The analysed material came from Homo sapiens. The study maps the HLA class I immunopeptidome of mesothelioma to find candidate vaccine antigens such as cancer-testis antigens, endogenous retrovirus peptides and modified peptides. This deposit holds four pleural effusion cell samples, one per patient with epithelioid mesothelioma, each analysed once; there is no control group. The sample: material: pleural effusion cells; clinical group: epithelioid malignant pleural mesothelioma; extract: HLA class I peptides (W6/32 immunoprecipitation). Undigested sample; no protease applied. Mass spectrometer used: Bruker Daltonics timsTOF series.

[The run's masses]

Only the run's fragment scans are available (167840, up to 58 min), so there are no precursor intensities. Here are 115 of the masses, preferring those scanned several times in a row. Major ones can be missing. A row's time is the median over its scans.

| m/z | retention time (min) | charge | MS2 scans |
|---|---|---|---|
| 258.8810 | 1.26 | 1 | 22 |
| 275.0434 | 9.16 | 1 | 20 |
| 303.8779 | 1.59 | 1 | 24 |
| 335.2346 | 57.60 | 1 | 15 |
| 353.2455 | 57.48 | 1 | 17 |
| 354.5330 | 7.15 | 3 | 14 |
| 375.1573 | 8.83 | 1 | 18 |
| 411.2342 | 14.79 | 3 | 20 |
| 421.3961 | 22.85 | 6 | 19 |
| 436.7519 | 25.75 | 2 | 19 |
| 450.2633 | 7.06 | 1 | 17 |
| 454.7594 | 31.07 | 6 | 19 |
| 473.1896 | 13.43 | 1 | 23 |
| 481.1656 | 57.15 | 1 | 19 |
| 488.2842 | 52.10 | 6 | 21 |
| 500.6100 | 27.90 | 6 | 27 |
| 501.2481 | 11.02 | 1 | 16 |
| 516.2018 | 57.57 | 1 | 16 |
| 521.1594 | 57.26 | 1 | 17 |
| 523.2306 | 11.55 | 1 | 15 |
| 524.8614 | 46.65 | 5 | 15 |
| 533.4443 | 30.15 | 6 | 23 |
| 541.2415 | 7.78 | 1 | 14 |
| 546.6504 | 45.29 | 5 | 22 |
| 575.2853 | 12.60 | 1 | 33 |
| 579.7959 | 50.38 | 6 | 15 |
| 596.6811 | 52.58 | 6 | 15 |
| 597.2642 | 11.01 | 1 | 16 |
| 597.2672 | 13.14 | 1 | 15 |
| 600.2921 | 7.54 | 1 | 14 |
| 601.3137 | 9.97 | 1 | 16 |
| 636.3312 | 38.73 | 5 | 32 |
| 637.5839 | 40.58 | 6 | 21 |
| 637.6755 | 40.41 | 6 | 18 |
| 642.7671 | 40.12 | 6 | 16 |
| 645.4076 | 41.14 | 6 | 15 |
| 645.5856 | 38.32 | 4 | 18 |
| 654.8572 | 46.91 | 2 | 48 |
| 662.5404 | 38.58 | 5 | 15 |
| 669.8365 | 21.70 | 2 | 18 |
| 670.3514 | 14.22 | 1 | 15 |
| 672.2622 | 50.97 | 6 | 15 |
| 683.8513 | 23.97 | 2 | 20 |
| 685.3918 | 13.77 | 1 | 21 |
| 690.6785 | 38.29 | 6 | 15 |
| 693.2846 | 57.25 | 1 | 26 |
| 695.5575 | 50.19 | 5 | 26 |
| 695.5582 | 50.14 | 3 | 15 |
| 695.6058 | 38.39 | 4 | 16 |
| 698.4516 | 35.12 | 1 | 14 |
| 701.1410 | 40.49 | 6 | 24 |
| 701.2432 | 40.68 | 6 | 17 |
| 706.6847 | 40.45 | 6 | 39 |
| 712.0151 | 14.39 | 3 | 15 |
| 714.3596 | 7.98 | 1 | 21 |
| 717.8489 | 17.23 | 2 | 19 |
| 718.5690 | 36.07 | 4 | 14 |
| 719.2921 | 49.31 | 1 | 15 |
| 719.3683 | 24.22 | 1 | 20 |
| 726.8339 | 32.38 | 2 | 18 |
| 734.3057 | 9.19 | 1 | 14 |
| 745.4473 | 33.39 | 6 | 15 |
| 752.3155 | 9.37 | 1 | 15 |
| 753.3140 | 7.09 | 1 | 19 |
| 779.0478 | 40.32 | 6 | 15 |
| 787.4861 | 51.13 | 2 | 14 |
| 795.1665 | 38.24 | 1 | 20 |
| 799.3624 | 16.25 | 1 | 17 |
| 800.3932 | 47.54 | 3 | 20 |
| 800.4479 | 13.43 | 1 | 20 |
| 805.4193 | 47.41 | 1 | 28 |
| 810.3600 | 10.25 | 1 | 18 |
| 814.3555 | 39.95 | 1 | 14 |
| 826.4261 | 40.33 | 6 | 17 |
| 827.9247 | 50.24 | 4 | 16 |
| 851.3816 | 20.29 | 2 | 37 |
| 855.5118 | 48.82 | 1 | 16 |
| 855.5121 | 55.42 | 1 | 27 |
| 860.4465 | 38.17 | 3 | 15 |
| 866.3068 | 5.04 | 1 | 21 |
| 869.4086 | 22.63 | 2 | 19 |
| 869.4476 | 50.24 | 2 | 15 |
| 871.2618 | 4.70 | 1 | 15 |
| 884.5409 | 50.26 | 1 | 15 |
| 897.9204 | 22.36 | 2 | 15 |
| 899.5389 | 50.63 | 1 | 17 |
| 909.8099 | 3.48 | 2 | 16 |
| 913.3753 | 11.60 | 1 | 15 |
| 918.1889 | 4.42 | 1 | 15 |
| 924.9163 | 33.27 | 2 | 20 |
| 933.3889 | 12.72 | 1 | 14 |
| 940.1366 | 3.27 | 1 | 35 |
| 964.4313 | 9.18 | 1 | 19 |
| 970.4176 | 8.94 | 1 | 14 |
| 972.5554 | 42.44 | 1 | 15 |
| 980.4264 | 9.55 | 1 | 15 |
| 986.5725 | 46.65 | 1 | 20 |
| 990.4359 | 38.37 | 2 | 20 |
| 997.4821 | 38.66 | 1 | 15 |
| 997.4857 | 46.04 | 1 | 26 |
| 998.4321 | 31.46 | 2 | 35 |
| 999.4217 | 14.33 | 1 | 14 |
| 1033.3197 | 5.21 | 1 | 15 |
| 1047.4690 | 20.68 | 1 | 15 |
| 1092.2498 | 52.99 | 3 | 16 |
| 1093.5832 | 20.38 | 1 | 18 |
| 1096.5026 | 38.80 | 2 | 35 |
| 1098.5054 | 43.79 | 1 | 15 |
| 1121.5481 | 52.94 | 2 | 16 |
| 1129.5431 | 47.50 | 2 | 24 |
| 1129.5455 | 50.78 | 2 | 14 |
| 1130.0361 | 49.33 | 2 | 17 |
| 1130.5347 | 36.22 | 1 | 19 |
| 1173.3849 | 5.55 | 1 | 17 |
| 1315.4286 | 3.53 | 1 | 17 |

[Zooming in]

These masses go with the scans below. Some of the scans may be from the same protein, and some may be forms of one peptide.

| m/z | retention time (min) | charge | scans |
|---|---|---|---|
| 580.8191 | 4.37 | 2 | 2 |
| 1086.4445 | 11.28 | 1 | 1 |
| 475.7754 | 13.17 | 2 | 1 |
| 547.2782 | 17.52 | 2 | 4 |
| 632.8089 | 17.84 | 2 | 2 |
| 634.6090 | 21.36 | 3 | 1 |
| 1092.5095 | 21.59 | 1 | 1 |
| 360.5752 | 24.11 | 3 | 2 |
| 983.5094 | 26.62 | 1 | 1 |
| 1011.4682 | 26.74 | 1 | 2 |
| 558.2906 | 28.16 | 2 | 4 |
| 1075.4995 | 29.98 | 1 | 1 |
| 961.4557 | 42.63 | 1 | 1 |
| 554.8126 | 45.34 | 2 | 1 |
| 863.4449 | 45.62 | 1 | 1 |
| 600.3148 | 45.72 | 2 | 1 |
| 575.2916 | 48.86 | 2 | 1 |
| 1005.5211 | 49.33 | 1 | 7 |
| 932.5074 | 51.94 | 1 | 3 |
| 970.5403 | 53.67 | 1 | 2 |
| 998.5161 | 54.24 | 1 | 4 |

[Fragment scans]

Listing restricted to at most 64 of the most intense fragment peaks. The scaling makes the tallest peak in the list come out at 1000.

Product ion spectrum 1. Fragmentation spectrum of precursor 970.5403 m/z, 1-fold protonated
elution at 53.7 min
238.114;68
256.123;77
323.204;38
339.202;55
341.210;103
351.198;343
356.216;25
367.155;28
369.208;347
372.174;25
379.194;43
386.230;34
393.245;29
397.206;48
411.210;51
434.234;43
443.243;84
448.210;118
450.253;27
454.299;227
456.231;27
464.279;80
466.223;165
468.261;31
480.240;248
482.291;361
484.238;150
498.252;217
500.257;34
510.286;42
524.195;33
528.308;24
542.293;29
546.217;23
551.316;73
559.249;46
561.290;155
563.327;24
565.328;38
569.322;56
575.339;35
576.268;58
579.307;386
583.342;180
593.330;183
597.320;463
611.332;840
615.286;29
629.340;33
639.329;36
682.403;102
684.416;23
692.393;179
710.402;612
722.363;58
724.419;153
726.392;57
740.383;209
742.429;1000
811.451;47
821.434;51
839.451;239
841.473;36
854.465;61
Peptide candidates:
* EVPASLLEL (prob. 99%)
Protein: Leucine-rich repeat-containing protein 58 (LRRC58, Q96CX6)
Matched peaks: 238.114 = int(PAS-H2O), 256.123 = int(PAS), 356.216 = y3-H2O, 369.208 = a4, 379.194 = b4-H2O, 397.206 = b4, 443.243 = int(SLLE), 466.223 = b5-H2O, 482.291 = int(PASLL), 484.238 = b5, 569.322 = a6, 579.307 = b6-H2O, 597.320 = b6, 611.332 = int(PASLLE), 682.403 = a7, 692.393 = b7-H2O, 710.402 = b7, 724.419 = y7-H2O, 742.429 = y7, 811.451 = a8, 821.434 = b8-H2O, 839.451 = b8

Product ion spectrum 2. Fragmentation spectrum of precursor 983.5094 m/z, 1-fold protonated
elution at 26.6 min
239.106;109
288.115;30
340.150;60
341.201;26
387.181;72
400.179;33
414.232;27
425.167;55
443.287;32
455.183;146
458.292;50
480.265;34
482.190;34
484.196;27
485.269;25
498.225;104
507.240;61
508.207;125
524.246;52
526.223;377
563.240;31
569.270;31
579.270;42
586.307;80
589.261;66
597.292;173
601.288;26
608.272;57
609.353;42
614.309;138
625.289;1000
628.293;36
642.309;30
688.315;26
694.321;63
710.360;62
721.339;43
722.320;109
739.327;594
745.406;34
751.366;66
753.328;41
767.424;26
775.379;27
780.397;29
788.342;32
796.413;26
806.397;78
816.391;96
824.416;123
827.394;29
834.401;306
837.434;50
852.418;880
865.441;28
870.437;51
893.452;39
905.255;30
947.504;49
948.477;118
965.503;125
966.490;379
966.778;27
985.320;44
Peptide candidates:
* THTDAVNLL (prob. 99%)
Protein: Tyrosine-protein phosphatase non-receptor type 13 (PTPN13, Q12923)
Matched peaks: 239.106 = b2, 288.115 = int(TDA), 340.150 = b3, 387.181 = int(TDAV), 400.179 = int(DAVN), 425.167 = int(HTDA), 455.183 = b4, 458.292 = y4, 498.225 = a5, 508.207 = b5-H2O, 526.223 = b5, 597.292 = a6, 625.289 = b6, 721.339 = b7-H2O, 722.320 = b7-NH3, 739.327 = b7, 745.406 = y7, 824.416 = a8, 834.401 = b8-H2O, 852.418 = b8, 865.441 = y8-NH3, 965.503 = parent-H2O, 966.490 = parent-NH3

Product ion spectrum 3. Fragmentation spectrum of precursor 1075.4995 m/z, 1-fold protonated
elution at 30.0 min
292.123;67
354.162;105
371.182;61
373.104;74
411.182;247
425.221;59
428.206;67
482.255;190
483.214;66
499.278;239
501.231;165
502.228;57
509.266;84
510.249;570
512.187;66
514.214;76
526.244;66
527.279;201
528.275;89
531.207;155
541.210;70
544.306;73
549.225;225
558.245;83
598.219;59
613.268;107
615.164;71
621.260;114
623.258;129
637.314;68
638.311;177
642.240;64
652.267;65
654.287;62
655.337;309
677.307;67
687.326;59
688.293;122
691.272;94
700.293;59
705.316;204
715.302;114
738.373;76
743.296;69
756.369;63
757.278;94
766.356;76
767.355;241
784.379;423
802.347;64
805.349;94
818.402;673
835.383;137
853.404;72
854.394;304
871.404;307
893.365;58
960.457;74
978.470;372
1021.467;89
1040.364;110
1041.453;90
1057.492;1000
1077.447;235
Peptide candidates:
* QELGVQESW (prob. 99%)
Protein: Transmembrane protein 102 (TMEM102, Q8N9M5)
Matched peaks: 292.123 = y2, 371.182 = b3, 411.182 = b4-NH3, 428.206 = b4, 499.278 = a5, 509.266 = b5-H2O, 510.249 = b5-NH3, 527.279 = b5, 528.275 = b5 13C, 531.207 = y4-H2O, 549.225 = y4, 637.314 = b6-H2O, 638.311 = b6-NH3, 655.337 = b6, 688.293 = y6-NH3, 705.316 = y6, 766.356 = b7-H2O, 767.355 = b7-NH3, 784.379 = b7, 818.402 = y7, 853.404 = b8-H2O, 854.394 = b8-NH3, 871.404 = b8, 1057.492 = parent-H2O

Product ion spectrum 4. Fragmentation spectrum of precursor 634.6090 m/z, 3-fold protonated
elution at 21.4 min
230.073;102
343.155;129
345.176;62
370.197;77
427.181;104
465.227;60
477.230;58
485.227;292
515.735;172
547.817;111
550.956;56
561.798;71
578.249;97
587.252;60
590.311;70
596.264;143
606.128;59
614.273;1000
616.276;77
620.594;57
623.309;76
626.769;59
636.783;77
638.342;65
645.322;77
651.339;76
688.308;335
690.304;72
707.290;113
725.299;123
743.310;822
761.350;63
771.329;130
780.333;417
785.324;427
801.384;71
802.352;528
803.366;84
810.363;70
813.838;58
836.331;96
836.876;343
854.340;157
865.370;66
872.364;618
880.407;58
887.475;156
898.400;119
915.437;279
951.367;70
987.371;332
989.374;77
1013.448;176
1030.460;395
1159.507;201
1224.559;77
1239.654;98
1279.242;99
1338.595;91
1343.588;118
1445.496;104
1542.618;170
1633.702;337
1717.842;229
Peptide candidates:
* DNLTKDDLDEEEDTHL (prob. 99%)
Protein: Podocalyxin (PODXL, O00592)
Matched peaks: 230.073 = b2, 343.155 = b3, 345.176 = int(TKD), 370.197 = y3, 427.181 = b4-NH3, 485.227 = y4, 515.735 = b9^2, 596.264 = y5-H2O, 614.273 = y5, 725.299 = y6-H2O, 743.310 = y6, 771.329 = y13-H2O^2, 780.333 = y13^2, 785.324 = b7-NH3, 802.352 = b7, 803.366 = b7 13C, 836.876 = y14^2, 854.340 = y7-H2O, 872.364 = y7, 898.400 = b8-NH3, 915.437 = b8, 987.371 = y8, 1013.448 = b9-NH3, 1030.460 = b9, 1159.507 = b10, 1542.618 = y13-NH3, 1633.702 = b14

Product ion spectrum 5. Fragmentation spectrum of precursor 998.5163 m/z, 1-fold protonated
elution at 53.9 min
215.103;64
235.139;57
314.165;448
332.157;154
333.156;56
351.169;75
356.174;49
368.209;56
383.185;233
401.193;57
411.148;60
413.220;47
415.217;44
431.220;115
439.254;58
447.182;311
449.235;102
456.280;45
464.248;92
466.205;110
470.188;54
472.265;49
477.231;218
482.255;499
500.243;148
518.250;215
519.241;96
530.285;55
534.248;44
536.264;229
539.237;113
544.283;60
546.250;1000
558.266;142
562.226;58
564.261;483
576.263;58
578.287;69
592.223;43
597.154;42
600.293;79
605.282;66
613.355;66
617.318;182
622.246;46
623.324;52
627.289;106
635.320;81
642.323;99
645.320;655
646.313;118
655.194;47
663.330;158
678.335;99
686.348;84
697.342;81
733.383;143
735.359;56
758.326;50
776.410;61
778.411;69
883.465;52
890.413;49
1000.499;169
Peptide candidates:
* DVVYSVIGF (prob. 99%)
Protein: Unconventional myosin-Id (MYO1D, O94832)
Matched peaks: 215.103 = b2, 314.165 = b3, 449.235 = a4, 477.231 = b4, 536.264 = a5, 546.250 = b5-H2O, 564.261 = b5, 645.320 = b6-H2O, 646.313 = b6-H2O 13C, 663.330 = b6, 776.410 = b7

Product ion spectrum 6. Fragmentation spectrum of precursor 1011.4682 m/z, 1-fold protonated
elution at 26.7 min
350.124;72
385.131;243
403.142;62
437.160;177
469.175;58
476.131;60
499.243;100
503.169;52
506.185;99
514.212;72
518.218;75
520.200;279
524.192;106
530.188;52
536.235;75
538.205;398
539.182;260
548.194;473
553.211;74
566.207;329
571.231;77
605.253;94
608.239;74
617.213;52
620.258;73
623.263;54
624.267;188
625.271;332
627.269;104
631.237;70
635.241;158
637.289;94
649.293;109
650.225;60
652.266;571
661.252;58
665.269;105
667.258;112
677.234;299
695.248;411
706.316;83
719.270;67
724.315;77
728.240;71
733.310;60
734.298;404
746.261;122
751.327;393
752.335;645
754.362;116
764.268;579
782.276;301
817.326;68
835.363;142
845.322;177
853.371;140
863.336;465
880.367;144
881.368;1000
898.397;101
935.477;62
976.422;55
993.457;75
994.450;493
Peptide candidates:
* DHDGNIVEL (prob. 98%)
Protein: Brefeldin A-inhibited guanine nucleotide-exchange protein 2 (ARFGEF2, Q9Y6D5)
Matched peaks: 539.182 = b5, 624.267 = a6, 635.241 = b6-NH3, 652.266 = b6, 733.310 = b7-H2O, 734.298 = b7-NH3, 751.327 = b7, 863.336 = b8-NH3, 880.367 = b8, 993.457 = parent-H2O, 994.450 = parent-NH3

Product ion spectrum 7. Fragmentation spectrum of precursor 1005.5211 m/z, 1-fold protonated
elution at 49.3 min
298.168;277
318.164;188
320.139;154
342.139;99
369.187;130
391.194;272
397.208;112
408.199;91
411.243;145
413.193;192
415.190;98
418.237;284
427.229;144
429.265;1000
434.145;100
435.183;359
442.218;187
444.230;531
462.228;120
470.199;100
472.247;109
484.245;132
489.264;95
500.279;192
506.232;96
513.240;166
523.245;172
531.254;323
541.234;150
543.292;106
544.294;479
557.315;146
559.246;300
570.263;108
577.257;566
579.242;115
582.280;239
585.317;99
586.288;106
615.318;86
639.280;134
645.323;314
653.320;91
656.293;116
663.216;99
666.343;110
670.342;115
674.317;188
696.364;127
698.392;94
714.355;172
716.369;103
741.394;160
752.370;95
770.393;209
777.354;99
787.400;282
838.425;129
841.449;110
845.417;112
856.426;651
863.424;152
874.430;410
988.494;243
Peptide candidates:
* AAFTADPLSL (prob. 99%)
Protein: Arf-GAP with Rho-GAP domain, ANK repeat and PH domain-containing protein 1 (ARAP1, Q96P48)
Matched peaks: 298.168 = int(PLS), 391.194 = b4, 397.208 = int(ADPL), 413.193 = int(DPLS), 429.265 = y4, 435.183 = int(FTAD), 444.230 = b5-H2O, 462.228 = b5, 544.294 = y5, 559.246 = b6-H2O, 577.257 = b6, 615.318 = y6, 656.293 = b7-H2O, 674.317 = b7, 698.392 = y7-H2O, 716.369 = y7, 787.400 = b8, 845.417 = y8-H2O, 856.426 = b9-H2O, 863.424 = y8, 874.430 = b9, 988.494 = parent-NH3

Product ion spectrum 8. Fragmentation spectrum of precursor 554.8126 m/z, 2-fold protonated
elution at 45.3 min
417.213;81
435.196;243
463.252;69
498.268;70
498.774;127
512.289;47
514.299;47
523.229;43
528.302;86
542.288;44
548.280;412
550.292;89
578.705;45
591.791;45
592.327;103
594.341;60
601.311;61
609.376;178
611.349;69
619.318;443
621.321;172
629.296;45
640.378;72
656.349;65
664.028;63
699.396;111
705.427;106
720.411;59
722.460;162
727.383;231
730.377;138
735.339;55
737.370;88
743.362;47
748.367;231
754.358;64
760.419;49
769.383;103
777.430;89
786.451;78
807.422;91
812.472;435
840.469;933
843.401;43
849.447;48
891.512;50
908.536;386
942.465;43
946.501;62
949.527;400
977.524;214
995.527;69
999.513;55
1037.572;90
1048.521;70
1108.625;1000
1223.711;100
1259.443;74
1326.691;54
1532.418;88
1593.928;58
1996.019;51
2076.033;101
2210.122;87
Peptide candidates:
* AEWLRALHL (prob. 99%)
Protein: Arf-GAP with Rho-GAP domain, ANK repeat and PH domain-containing protein 1 (ARAP1, Q96P48)
Matched peaks: 609.376 = y5, 656.349 = b5, 699.396 = a6, 705.427 = y6-NH3, 722.460 = y6, 727.383 = b6, 812.472 = a7, 840.469 = b7, 891.512 = y7-NH3, 908.536 = y7, 949.527 = a8, 977.524 = b8, 1037.572 = y8, 1108.625 = parent

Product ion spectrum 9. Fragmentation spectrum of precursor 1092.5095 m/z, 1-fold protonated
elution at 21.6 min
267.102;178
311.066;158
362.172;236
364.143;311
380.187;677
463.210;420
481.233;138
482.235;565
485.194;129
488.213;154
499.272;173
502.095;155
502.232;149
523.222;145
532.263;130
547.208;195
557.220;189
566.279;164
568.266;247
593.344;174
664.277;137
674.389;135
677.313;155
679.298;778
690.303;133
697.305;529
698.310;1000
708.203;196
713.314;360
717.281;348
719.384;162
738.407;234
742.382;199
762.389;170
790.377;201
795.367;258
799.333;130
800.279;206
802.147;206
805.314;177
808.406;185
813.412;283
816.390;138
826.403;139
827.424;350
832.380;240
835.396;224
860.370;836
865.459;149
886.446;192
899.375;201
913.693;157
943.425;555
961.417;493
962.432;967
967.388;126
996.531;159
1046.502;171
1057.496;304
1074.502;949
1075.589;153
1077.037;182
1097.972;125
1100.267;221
Peptide candidates:
* EHITSEYTL (prob. 99%)
Protein: Period circadian protein homolog 1 (PER1, O15534)
Matched peaks: 267.102 = b2, 380.187 = b3, 463.210 = b4-H2O, 481.233 = b4, 568.266 = b5, 679.298 = b6-H2O, 697.305 = b6, 713.314 = y6, 808.406 = y7-H2O, 826.403 = y7, 832.380 = a7, 860.370 = b7, 943.425 = b8-H2O, 961.417 = b8, 1074.502 = parent-H2O

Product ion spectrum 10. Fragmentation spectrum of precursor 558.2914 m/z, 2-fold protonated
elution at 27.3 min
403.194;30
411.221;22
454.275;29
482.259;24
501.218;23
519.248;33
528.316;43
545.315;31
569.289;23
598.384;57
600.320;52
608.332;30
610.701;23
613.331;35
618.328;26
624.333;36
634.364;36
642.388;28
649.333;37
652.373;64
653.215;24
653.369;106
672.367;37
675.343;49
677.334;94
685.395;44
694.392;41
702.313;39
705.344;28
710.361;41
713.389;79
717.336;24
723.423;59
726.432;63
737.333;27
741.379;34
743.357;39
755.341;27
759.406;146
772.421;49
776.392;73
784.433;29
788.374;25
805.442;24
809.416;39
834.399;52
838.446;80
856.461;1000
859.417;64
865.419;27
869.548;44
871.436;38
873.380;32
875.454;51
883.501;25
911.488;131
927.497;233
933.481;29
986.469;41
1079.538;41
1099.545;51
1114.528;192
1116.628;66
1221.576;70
Peptide candidates:
* STAPSRLPTW (prob. 99%)
Protein: Period circadian protein homolog 1 (PER1, O15534)
Matched peaks: 403.194 = y3, 454.275 = int(PSRL), 652.373 = int(PSRLPT), 685.395 = a7, 713.389 = b7, 759.406 = y6, 838.446 = y7-H2O, 856.461 = y7, 883.501 = a9, 911.488 = b9, 927.497 = y8
Apparently also in the isolation window: ASFDGRISVY [z=2] - 694.392 = y6, 809.416 = y7, 834.399 = b8, 933.481 = b9

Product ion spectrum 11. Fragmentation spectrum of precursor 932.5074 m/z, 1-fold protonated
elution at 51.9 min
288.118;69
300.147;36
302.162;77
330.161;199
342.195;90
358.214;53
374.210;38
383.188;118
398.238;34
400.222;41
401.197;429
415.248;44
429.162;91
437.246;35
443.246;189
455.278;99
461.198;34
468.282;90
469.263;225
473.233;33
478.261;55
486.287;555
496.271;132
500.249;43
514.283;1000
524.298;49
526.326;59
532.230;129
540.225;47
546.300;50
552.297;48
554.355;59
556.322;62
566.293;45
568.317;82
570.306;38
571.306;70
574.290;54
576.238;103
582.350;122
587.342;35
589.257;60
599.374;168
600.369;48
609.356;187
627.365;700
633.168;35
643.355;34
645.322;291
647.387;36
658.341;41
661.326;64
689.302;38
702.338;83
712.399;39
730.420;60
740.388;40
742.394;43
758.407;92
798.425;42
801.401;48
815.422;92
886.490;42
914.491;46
Peptide candidates:
* LATDILMGV (prob. 95%)
Protein: ATP-dependent RNA helicase DHX15 (DHX15, O43143)
Matched peaks: 288.118 = int(ATD), 330.161 = int(TDI), 342.195 = int(DIL), 358.214 = int(ILM), 383.188 = b4-H2O, 401.197 = b4, 443.246 = int(TDIL), 473.233 = int(DILM), 486.287 = a5, 496.271 = b5-H2O, 514.283 = b5, 599.374 = a6, 600.369 = a6 13C, 609.356 = b6-H2O, 627.365 = b6, 730.420 = a7, 740.388 = b7-H2O, 758.407 = b7, 801.401 = y8-H2O, 815.422 = b8, 914.491 = parent-H2O

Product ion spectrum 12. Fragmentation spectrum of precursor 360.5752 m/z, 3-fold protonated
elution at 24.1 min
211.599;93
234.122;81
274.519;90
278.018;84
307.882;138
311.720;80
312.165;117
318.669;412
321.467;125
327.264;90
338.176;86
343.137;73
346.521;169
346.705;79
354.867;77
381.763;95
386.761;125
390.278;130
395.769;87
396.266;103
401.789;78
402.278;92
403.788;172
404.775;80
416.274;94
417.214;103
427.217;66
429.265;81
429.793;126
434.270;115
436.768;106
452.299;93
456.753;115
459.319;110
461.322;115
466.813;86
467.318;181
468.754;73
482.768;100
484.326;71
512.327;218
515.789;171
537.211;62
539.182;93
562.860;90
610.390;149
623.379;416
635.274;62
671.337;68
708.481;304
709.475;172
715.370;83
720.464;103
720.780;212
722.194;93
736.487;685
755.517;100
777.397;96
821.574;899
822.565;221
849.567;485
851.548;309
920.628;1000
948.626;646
Peptide candidates:
* LVGPKQLIVL (prob. 70%)
* LPLLWLLVL (prob. 5%)
Protein: Nitric oxide-associated protein 1 (NOA1, Q8NC60), if the peptide is right
Matched peaks for the first candidate: 416.274 = b8-H2O^2, 434.270 = y8^2, 623.379 = b6, 708.481 = a7, 709.475 = a7 13C, 736.487 = b7, 821.574 = a8, 822.565 = a8 13C, 849.567 = b8, 920.628 = a9, 948.626 = b9

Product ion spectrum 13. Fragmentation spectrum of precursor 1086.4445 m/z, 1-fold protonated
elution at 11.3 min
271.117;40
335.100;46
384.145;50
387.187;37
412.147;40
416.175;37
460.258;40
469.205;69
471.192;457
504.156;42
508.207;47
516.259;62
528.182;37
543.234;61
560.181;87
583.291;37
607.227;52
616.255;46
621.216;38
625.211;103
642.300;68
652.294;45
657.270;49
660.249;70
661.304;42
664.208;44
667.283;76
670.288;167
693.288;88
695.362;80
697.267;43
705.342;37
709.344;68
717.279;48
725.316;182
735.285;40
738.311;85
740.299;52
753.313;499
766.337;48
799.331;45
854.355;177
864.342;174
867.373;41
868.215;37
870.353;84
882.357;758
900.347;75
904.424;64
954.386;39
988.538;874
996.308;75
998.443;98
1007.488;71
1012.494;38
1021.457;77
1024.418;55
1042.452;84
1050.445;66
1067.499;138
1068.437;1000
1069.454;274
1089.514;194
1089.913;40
Peptide candidates:
* ESAEQAHEW (prob. 99%)
Protein: Arf-GAP with Rho-GAP domain, ANK repeat and PH domain-containing protein 1 (ARAP1, Q96P48)
Matched peaks: 416.175 = int(SAEQ), 471.192 = y3, 528.182 = b5-NH3, 616.255 = b6, 652.294 = y5-H2O, 670.288 = y5, 725.316 = a7, 735.285 = b7-H2O, 753.313 = b7, 799.331 = y6, 854.355 = a8, 864.342 = b8-H2O, 870.353 = y7, 882.357 = b8, 1068.437 = parent-H2O, 1069.454 = parent-H2O 13C

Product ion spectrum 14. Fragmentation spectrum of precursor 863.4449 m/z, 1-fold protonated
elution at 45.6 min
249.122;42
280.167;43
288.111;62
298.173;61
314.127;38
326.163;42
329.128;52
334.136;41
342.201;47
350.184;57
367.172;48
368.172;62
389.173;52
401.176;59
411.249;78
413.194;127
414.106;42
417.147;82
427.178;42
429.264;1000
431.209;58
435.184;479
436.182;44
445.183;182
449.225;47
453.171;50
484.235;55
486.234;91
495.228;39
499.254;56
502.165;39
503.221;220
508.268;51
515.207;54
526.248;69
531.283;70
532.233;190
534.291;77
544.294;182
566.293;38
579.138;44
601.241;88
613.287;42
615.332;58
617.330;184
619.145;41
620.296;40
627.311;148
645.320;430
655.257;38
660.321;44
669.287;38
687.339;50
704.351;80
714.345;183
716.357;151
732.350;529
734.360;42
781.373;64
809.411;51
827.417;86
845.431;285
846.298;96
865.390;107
Against scan 7, the neutral mass is about 142.08 Da lighter. Recurring here: scan 7's y4, y5 and y6. Moved by the same mass: that scan's b4 to 249.122 (b2 here), b6 to 435.184 (b4 here), b7 to 532.233 (b5 here), b8 to 645.320 (b6 here), b9 to 732.350 (b7 here).
Peptide candidates:
* FTADPLSL (prob. 99%)
Protein: Arf-GAP with Rho-GAP domain, ANK repeat and PH domain-containing protein 1 (ARAP1, Q96P48)
Matched peaks: 249.122 = b2, 280.167 = int(PLS-H2O), 298.173 = int(PLS), 326.163 = int(DPL), 413.194 = int(DPLS), 429.264 = y4, 435.184 = b4, 436.182 = b4 13C, 532.233 = b5, 544.294 = y5, 615.332 = y6, 617.330 = a6, 627.311 = b6-H2O, 645.320 = b6, 704.351 = a7, 714.345 = b7-H2O, 732.350 = b7, 845.431 = parent-H2O

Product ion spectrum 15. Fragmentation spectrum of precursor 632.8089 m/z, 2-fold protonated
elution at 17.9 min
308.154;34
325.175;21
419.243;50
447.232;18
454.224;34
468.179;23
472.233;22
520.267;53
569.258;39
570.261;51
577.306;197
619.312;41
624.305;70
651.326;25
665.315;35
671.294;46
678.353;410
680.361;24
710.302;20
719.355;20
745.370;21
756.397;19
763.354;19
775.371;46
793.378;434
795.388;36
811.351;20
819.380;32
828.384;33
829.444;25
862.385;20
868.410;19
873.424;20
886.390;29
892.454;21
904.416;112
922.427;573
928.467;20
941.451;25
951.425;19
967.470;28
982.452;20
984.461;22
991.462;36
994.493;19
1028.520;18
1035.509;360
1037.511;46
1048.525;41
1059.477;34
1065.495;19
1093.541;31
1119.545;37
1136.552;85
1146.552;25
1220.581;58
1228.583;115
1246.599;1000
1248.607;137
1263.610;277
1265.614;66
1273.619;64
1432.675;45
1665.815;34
Peptide candidates:
* QTIEDTGTIMR (prob. 99%)
Protein: Coiled-coil domain-containing protein 22 (CCDC22, O60826)
Matched peaks: 419.243 = y3, 454.224 = b4-H2O, 472.233 = b4, 569.258 = b5-H2O, 577.306 = y5, 624.305 = parent-NH3^2, 671.294 = b6-NH3, 678.353 = y6, 775.371 = y7-H2O, 793.378 = y7, 828.384 = b8-H2O, 904.416 = y8-H2O, 922.427 = y8, 941.451 = b9-H2O, 1035.509 = y9, 1119.545 = y10-NH3, 1136.552 = y10

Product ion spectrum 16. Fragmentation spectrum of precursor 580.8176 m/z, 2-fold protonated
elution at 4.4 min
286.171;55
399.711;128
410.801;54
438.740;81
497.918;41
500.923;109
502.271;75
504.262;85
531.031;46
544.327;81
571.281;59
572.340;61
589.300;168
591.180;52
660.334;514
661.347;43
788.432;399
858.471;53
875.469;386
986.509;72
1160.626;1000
Peptide candidates:
* TAISKASAQQR (prob. 99%)
Protein: ATP-dependent RNA helicase DHX15 (DHX15, O43143)
Matched peaks: 286.171 = b3, 502.271 = y4, 571.281 = y5-H2O, 572.340 = b6, 589.300 = y5, 660.334 = y6, 661.347 = y6 13C, 788.432 = y7, 858.471 = b9, 875.469 = y8, 986.509 = b10, 1160.626 = parent

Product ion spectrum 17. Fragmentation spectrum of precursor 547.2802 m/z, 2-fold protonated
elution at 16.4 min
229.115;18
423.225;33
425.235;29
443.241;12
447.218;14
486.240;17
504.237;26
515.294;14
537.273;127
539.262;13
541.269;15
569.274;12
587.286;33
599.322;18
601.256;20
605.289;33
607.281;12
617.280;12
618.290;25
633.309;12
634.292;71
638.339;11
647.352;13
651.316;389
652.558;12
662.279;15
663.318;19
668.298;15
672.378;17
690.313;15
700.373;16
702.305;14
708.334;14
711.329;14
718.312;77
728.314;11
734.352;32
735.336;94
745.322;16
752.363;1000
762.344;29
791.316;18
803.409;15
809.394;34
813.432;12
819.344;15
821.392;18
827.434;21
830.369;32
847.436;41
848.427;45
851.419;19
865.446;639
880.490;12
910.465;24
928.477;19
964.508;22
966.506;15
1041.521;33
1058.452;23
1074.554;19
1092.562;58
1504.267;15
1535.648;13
Peptide candidates:
* EVITNNRTF (prob. 99%)
Protein: Arf-GAP with Rho-GAP domain, ANK repeat and PH domain-containing protein 1 (ARAP1, Q96P48)
Matched peaks: 229.115 = b2, 423.225 = y3, 425.235 = b4-H2O, 443.241 = b4, 486.240 = int(TNNR), 537.273 = y4, 633.309 = y5-H2O, 634.292 = y5-NH3, 651.316 = y5, 734.352 = y6-H2O, 735.336 = y6-NH3, 752.363 = y6, 827.434 = b7, 847.436 = y7-H2O, 848.427 = y7-NH3, 865.446 = y7, 910.465 = b8-H2O, 928.477 = b8, 964.508 = y8

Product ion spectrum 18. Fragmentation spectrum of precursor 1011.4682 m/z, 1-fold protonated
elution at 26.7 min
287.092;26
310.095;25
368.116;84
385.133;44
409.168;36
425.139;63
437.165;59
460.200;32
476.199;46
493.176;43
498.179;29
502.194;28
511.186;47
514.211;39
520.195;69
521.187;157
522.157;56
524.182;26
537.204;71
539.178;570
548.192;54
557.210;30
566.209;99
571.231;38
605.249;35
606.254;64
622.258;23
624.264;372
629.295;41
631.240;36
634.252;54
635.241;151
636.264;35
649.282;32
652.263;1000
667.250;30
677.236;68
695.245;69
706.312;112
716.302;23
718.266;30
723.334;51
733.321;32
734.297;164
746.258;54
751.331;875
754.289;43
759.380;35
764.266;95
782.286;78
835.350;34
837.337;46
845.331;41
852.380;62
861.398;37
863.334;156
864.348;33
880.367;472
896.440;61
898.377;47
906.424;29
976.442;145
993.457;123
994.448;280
Same precursor as scan 6 and at about the same time. Shared peaks include that scan's b5, b6, b7 and b8.
Peptide candidates:
* DHDGNIVEL (prob. 99%)
Protein: Brefeldin A-inhibited guanine nucleotide-exchange protein 2 (ARFGEF2, Q9Y6D5)
Matched peaks: 287.092 = int(DGN), 368.116 = b3, 425.139 = b4, 511.186 = a5, 522.157 = b5-NH3, 539.178 = b5, 624.264 = a6, 634.252 = b6-H2O, 635.241 = b6-NH3, 652.263 = b6, 723.334 = a7, 733.321 = b7-H2O, 734.297 = b7-NH3, 751.331 = b7, 759.380 = y7, 852.380 = a8, 880.367 = b8, 896.440 = y8, 993.457 = parent-H2O, 994.448 = parent-NH3

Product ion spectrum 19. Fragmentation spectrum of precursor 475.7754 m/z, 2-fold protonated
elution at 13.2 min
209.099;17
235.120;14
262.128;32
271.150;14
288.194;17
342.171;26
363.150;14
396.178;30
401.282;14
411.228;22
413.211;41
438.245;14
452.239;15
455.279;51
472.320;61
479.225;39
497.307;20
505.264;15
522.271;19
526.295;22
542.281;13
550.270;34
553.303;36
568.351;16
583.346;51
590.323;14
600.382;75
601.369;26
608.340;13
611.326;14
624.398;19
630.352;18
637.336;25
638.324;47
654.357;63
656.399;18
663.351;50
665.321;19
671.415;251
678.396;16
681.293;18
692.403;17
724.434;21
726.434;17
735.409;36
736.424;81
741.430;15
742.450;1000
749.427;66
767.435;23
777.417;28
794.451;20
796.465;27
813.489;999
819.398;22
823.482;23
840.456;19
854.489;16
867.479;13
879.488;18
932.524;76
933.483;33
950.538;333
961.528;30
Peptide candidates:
* HAAAQALLR (prob. 99%)
Protein: Transmembrane protein 102 (TMEM102, Q8N9M5)
Matched peaks: 209.099 = b2, 262.128 = b3-H2O, 288.194 = y2, 342.171 = int(AAAQ), 401.282 = y3, 472.320 = y4, 479.225 = b5, 522.271 = a6, 550.270 = b6, 583.346 = y5-NH3, 600.382 = y5, 663.351 = b7, 671.415 = y6, 742.450 = y7, 796.465 = y8-NH3, 813.489 = y8, 950.538 = parent

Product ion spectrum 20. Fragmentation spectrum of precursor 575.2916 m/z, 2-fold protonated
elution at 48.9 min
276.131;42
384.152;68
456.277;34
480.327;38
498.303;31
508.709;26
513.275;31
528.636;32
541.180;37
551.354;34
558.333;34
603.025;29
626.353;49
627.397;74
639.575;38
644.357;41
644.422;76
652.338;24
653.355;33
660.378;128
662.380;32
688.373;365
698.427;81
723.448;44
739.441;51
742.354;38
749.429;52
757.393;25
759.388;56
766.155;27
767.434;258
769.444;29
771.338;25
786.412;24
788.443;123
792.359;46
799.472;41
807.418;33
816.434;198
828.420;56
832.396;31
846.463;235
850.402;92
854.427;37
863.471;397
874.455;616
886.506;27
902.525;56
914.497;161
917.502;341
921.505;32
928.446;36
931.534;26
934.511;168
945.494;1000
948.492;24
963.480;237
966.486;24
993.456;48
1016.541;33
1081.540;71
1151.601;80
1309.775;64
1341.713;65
Peptide candidates:
* SVIRTMWAW (prob. 99%)
Protein: WD repeat- and FYVE domain-containing protein 4 (WDFY4, Q6ZS81)
Matched peaks: 276.131 = y2, 456.277 = b4, 660.378 = a6, 688.373 = b6, 832.396 = y6-H2O, 846.463 = a7, 850.402 = y6, 874.455 = b7, 917.502 = a8, 928.446 = b8-NH3, 945.494 = b8, 963.480 = y7

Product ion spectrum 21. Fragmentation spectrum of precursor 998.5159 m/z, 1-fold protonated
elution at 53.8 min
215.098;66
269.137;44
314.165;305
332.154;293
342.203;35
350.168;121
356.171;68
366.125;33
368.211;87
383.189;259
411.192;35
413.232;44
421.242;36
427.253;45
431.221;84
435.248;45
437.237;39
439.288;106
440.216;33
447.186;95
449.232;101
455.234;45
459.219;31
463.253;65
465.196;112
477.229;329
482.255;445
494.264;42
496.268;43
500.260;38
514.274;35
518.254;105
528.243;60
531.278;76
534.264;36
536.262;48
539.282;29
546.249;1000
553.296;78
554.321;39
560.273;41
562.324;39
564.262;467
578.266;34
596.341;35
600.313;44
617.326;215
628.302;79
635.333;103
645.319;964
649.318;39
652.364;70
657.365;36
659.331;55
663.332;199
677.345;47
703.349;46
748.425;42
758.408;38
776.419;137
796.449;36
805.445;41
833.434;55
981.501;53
Same precursor as scan 5 and at about the same time. Shared peaks include that scan's b2, b3, b4, b5, b6 and b7.
Peptide candidates:
* DVVYSVIGF (prob. 99%)
Protein: Unconventional myosin-Id (MYO1D, O94832)
Matched peaks: 215.098 = b2, 314.165 = b3, 332.154 = int(VYS-H2O), 350.168 = int(VYS), 435.248 = y4, 449.232 = a4, 459.219 = b4-H2O, 463.253 = int(YSVI), 477.229 = b4, 536.262 = a5, 546.249 = b5-H2O, 564.262 = b5, 635.333 = a6, 645.319 = b6-H2O, 663.332 = b6, 748.425 = a7, 758.408 = b7-H2O, 776.419 = b7, 805.445 = a8, 833.434 = b8, 981.501 = parent-NH3

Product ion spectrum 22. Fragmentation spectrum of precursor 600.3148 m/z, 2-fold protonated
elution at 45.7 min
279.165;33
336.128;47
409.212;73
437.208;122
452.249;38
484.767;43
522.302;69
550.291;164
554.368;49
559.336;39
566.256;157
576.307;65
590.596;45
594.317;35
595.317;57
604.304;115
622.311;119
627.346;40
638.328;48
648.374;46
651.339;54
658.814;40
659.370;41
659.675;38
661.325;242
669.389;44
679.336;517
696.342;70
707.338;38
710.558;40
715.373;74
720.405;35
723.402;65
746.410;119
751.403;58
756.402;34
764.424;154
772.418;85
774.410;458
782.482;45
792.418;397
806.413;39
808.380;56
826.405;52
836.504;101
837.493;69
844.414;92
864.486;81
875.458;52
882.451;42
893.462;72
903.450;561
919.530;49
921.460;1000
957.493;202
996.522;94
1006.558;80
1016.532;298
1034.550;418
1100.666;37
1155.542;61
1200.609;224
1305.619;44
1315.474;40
Peptide candidates:
* EIIEHGIELF (prob. 99%)
Protein: Brefeldin A-inhibited guanine nucleotide-exchange protein 2 (ARFGEF2, Q9Y6D5)
Matched peaks: 279.165 = y2, 437.208 = int(IEHG), 594.317 = a5, 604.304 = b5-H2O, 622.311 = b5, 651.339 = a6, 661.325 = b6-H2O, 679.336 = b6, 715.373 = y6, 764.424 = a7, 774.410 = b7-H2O, 792.418 = b7, 826.405 = y7-H2O, 844.414 = y7, 893.462 = a8, 903.450 = b8-H2O, 921.460 = b8, 957.493 = y8, 1006.558 = a9, 1016.532 = b9-H2O, 1034.550 = b9

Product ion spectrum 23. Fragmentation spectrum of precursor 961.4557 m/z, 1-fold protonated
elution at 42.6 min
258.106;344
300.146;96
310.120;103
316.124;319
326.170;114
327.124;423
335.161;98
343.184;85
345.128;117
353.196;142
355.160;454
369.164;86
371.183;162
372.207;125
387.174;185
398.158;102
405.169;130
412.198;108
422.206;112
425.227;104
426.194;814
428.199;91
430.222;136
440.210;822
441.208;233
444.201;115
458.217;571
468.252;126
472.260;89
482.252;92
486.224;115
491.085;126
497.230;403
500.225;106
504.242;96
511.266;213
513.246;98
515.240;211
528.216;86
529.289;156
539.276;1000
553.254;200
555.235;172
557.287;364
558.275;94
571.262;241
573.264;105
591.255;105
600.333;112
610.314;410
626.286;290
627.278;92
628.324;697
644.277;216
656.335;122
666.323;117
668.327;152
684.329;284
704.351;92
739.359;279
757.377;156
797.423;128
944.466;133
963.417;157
Peptide candidates:
* DAALSVAEW (prob. 99%)
Protein: Arf-GAP with Rho-GAP domain, ANK repeat and PH domain-containing protein 1 (ARAP1, Q96P48)
Matched peaks: 258.106 = b3, 300.146 = int(VAE), 316.124 = y2-H2O, 371.183 = b4, 405.169 = y3, 430.222 = a5, 440.210 = b5-H2O, 441.208 = b5-H2O 13C, 458.217 = b5, 486.224 = y4-H2O, 504.242 = y4, 529.289 = a6, 539.276 = b6-H2O, 557.287 = b6, 573.264 = y5-H2O, 591.255 = y5, 600.333 = a7, 610.314 = b7-H2O, 628.324 = b7, 704.351 = y6, 739.359 = b8-H2O, 757.377 = b8

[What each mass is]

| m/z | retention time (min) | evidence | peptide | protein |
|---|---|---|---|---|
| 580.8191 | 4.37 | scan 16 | TAISKASAQQR | DHX15 |
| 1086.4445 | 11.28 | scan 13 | ESAEQAHEW | ARAP1 |
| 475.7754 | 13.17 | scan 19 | HAAAQALLR | TMEM102 |
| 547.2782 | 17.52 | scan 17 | EVITNNRTF | ARAP1 |
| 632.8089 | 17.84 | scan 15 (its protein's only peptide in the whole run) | QTIEDTGTIMR | CCDC22 (rests on one peptide) |
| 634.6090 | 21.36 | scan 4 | DNLTKDDLDEEEDTHL | PODXL |
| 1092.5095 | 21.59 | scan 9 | EHITSEYTL | PER1 |
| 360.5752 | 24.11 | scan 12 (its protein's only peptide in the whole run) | LVGPKQLIVL (uncertain) | NOA1, if the peptide is right (rests on one peptide) |
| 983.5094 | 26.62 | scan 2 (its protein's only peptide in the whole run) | THTDAVNLL | PTPN13 (rests on one peptide) |
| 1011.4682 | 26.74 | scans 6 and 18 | DHDGNIVEL | ARFGEF2 |
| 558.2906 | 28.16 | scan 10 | STAPSRLPTW | PER1 |
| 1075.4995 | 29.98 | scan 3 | QELGVQESW | TMEM102 |
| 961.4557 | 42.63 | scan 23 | DAALSVAEW | ARAP1 |
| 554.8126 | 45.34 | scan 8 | AEWLRALHL | ARAP1 |
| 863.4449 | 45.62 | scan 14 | FTADPLSL | ARAP1 |
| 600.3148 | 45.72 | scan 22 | EIIEHGIELF | ARFGEF2 |
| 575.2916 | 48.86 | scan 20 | SVIRTMWAW | WDFY4 |
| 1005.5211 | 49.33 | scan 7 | AAFTADPLSL | ARAP1 |
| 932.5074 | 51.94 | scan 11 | LATDILMGV | DHX15 |
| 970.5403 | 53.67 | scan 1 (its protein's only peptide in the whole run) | EVPASLLEL | LRRC58 (rests on one peptide) |
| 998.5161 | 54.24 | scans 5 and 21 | DVVYSVIGF | MYO1D |

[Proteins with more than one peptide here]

- Scans 3 and 19: 2 peptides of Transmembrane protein 102 (TMEM102, Q8N9M5). These scans cover residues 42-50 and 386-394 of its 508 residues.
- Scans 6, 18 and 22: 2 peptides of Brefeldin A-inhibited guanine nucleotide-exchange protein 2 (ARFGEF2, Q9Y6D5). These scans cover residues 645-654 and 1235-1243 of its 1785 residues.
- Scans 7, 8, 13, 14, 17 and 23: 6 peptides of Arf-GAP with Rho-GAP domain, ANK repeat and PH domain-containing protein 1 (ARAP1, Q96P48). These scans cover residues 6-20, 389-397, 833-841 and 1437-1446 of its 1450 residues.
- Scans 9 and 10: 2 peptides of Period circadian protein homolog 1 (PER1, O15534). These scans cover residues 206-214 and 269-278 of its 1290 residues.
- Scans 11 and 16: 2 peptides of ATP-dependent RNA helicase DHX15 (DHX15, O43143). These scans cover residues 267-275 and 459-469 of its 795 residues.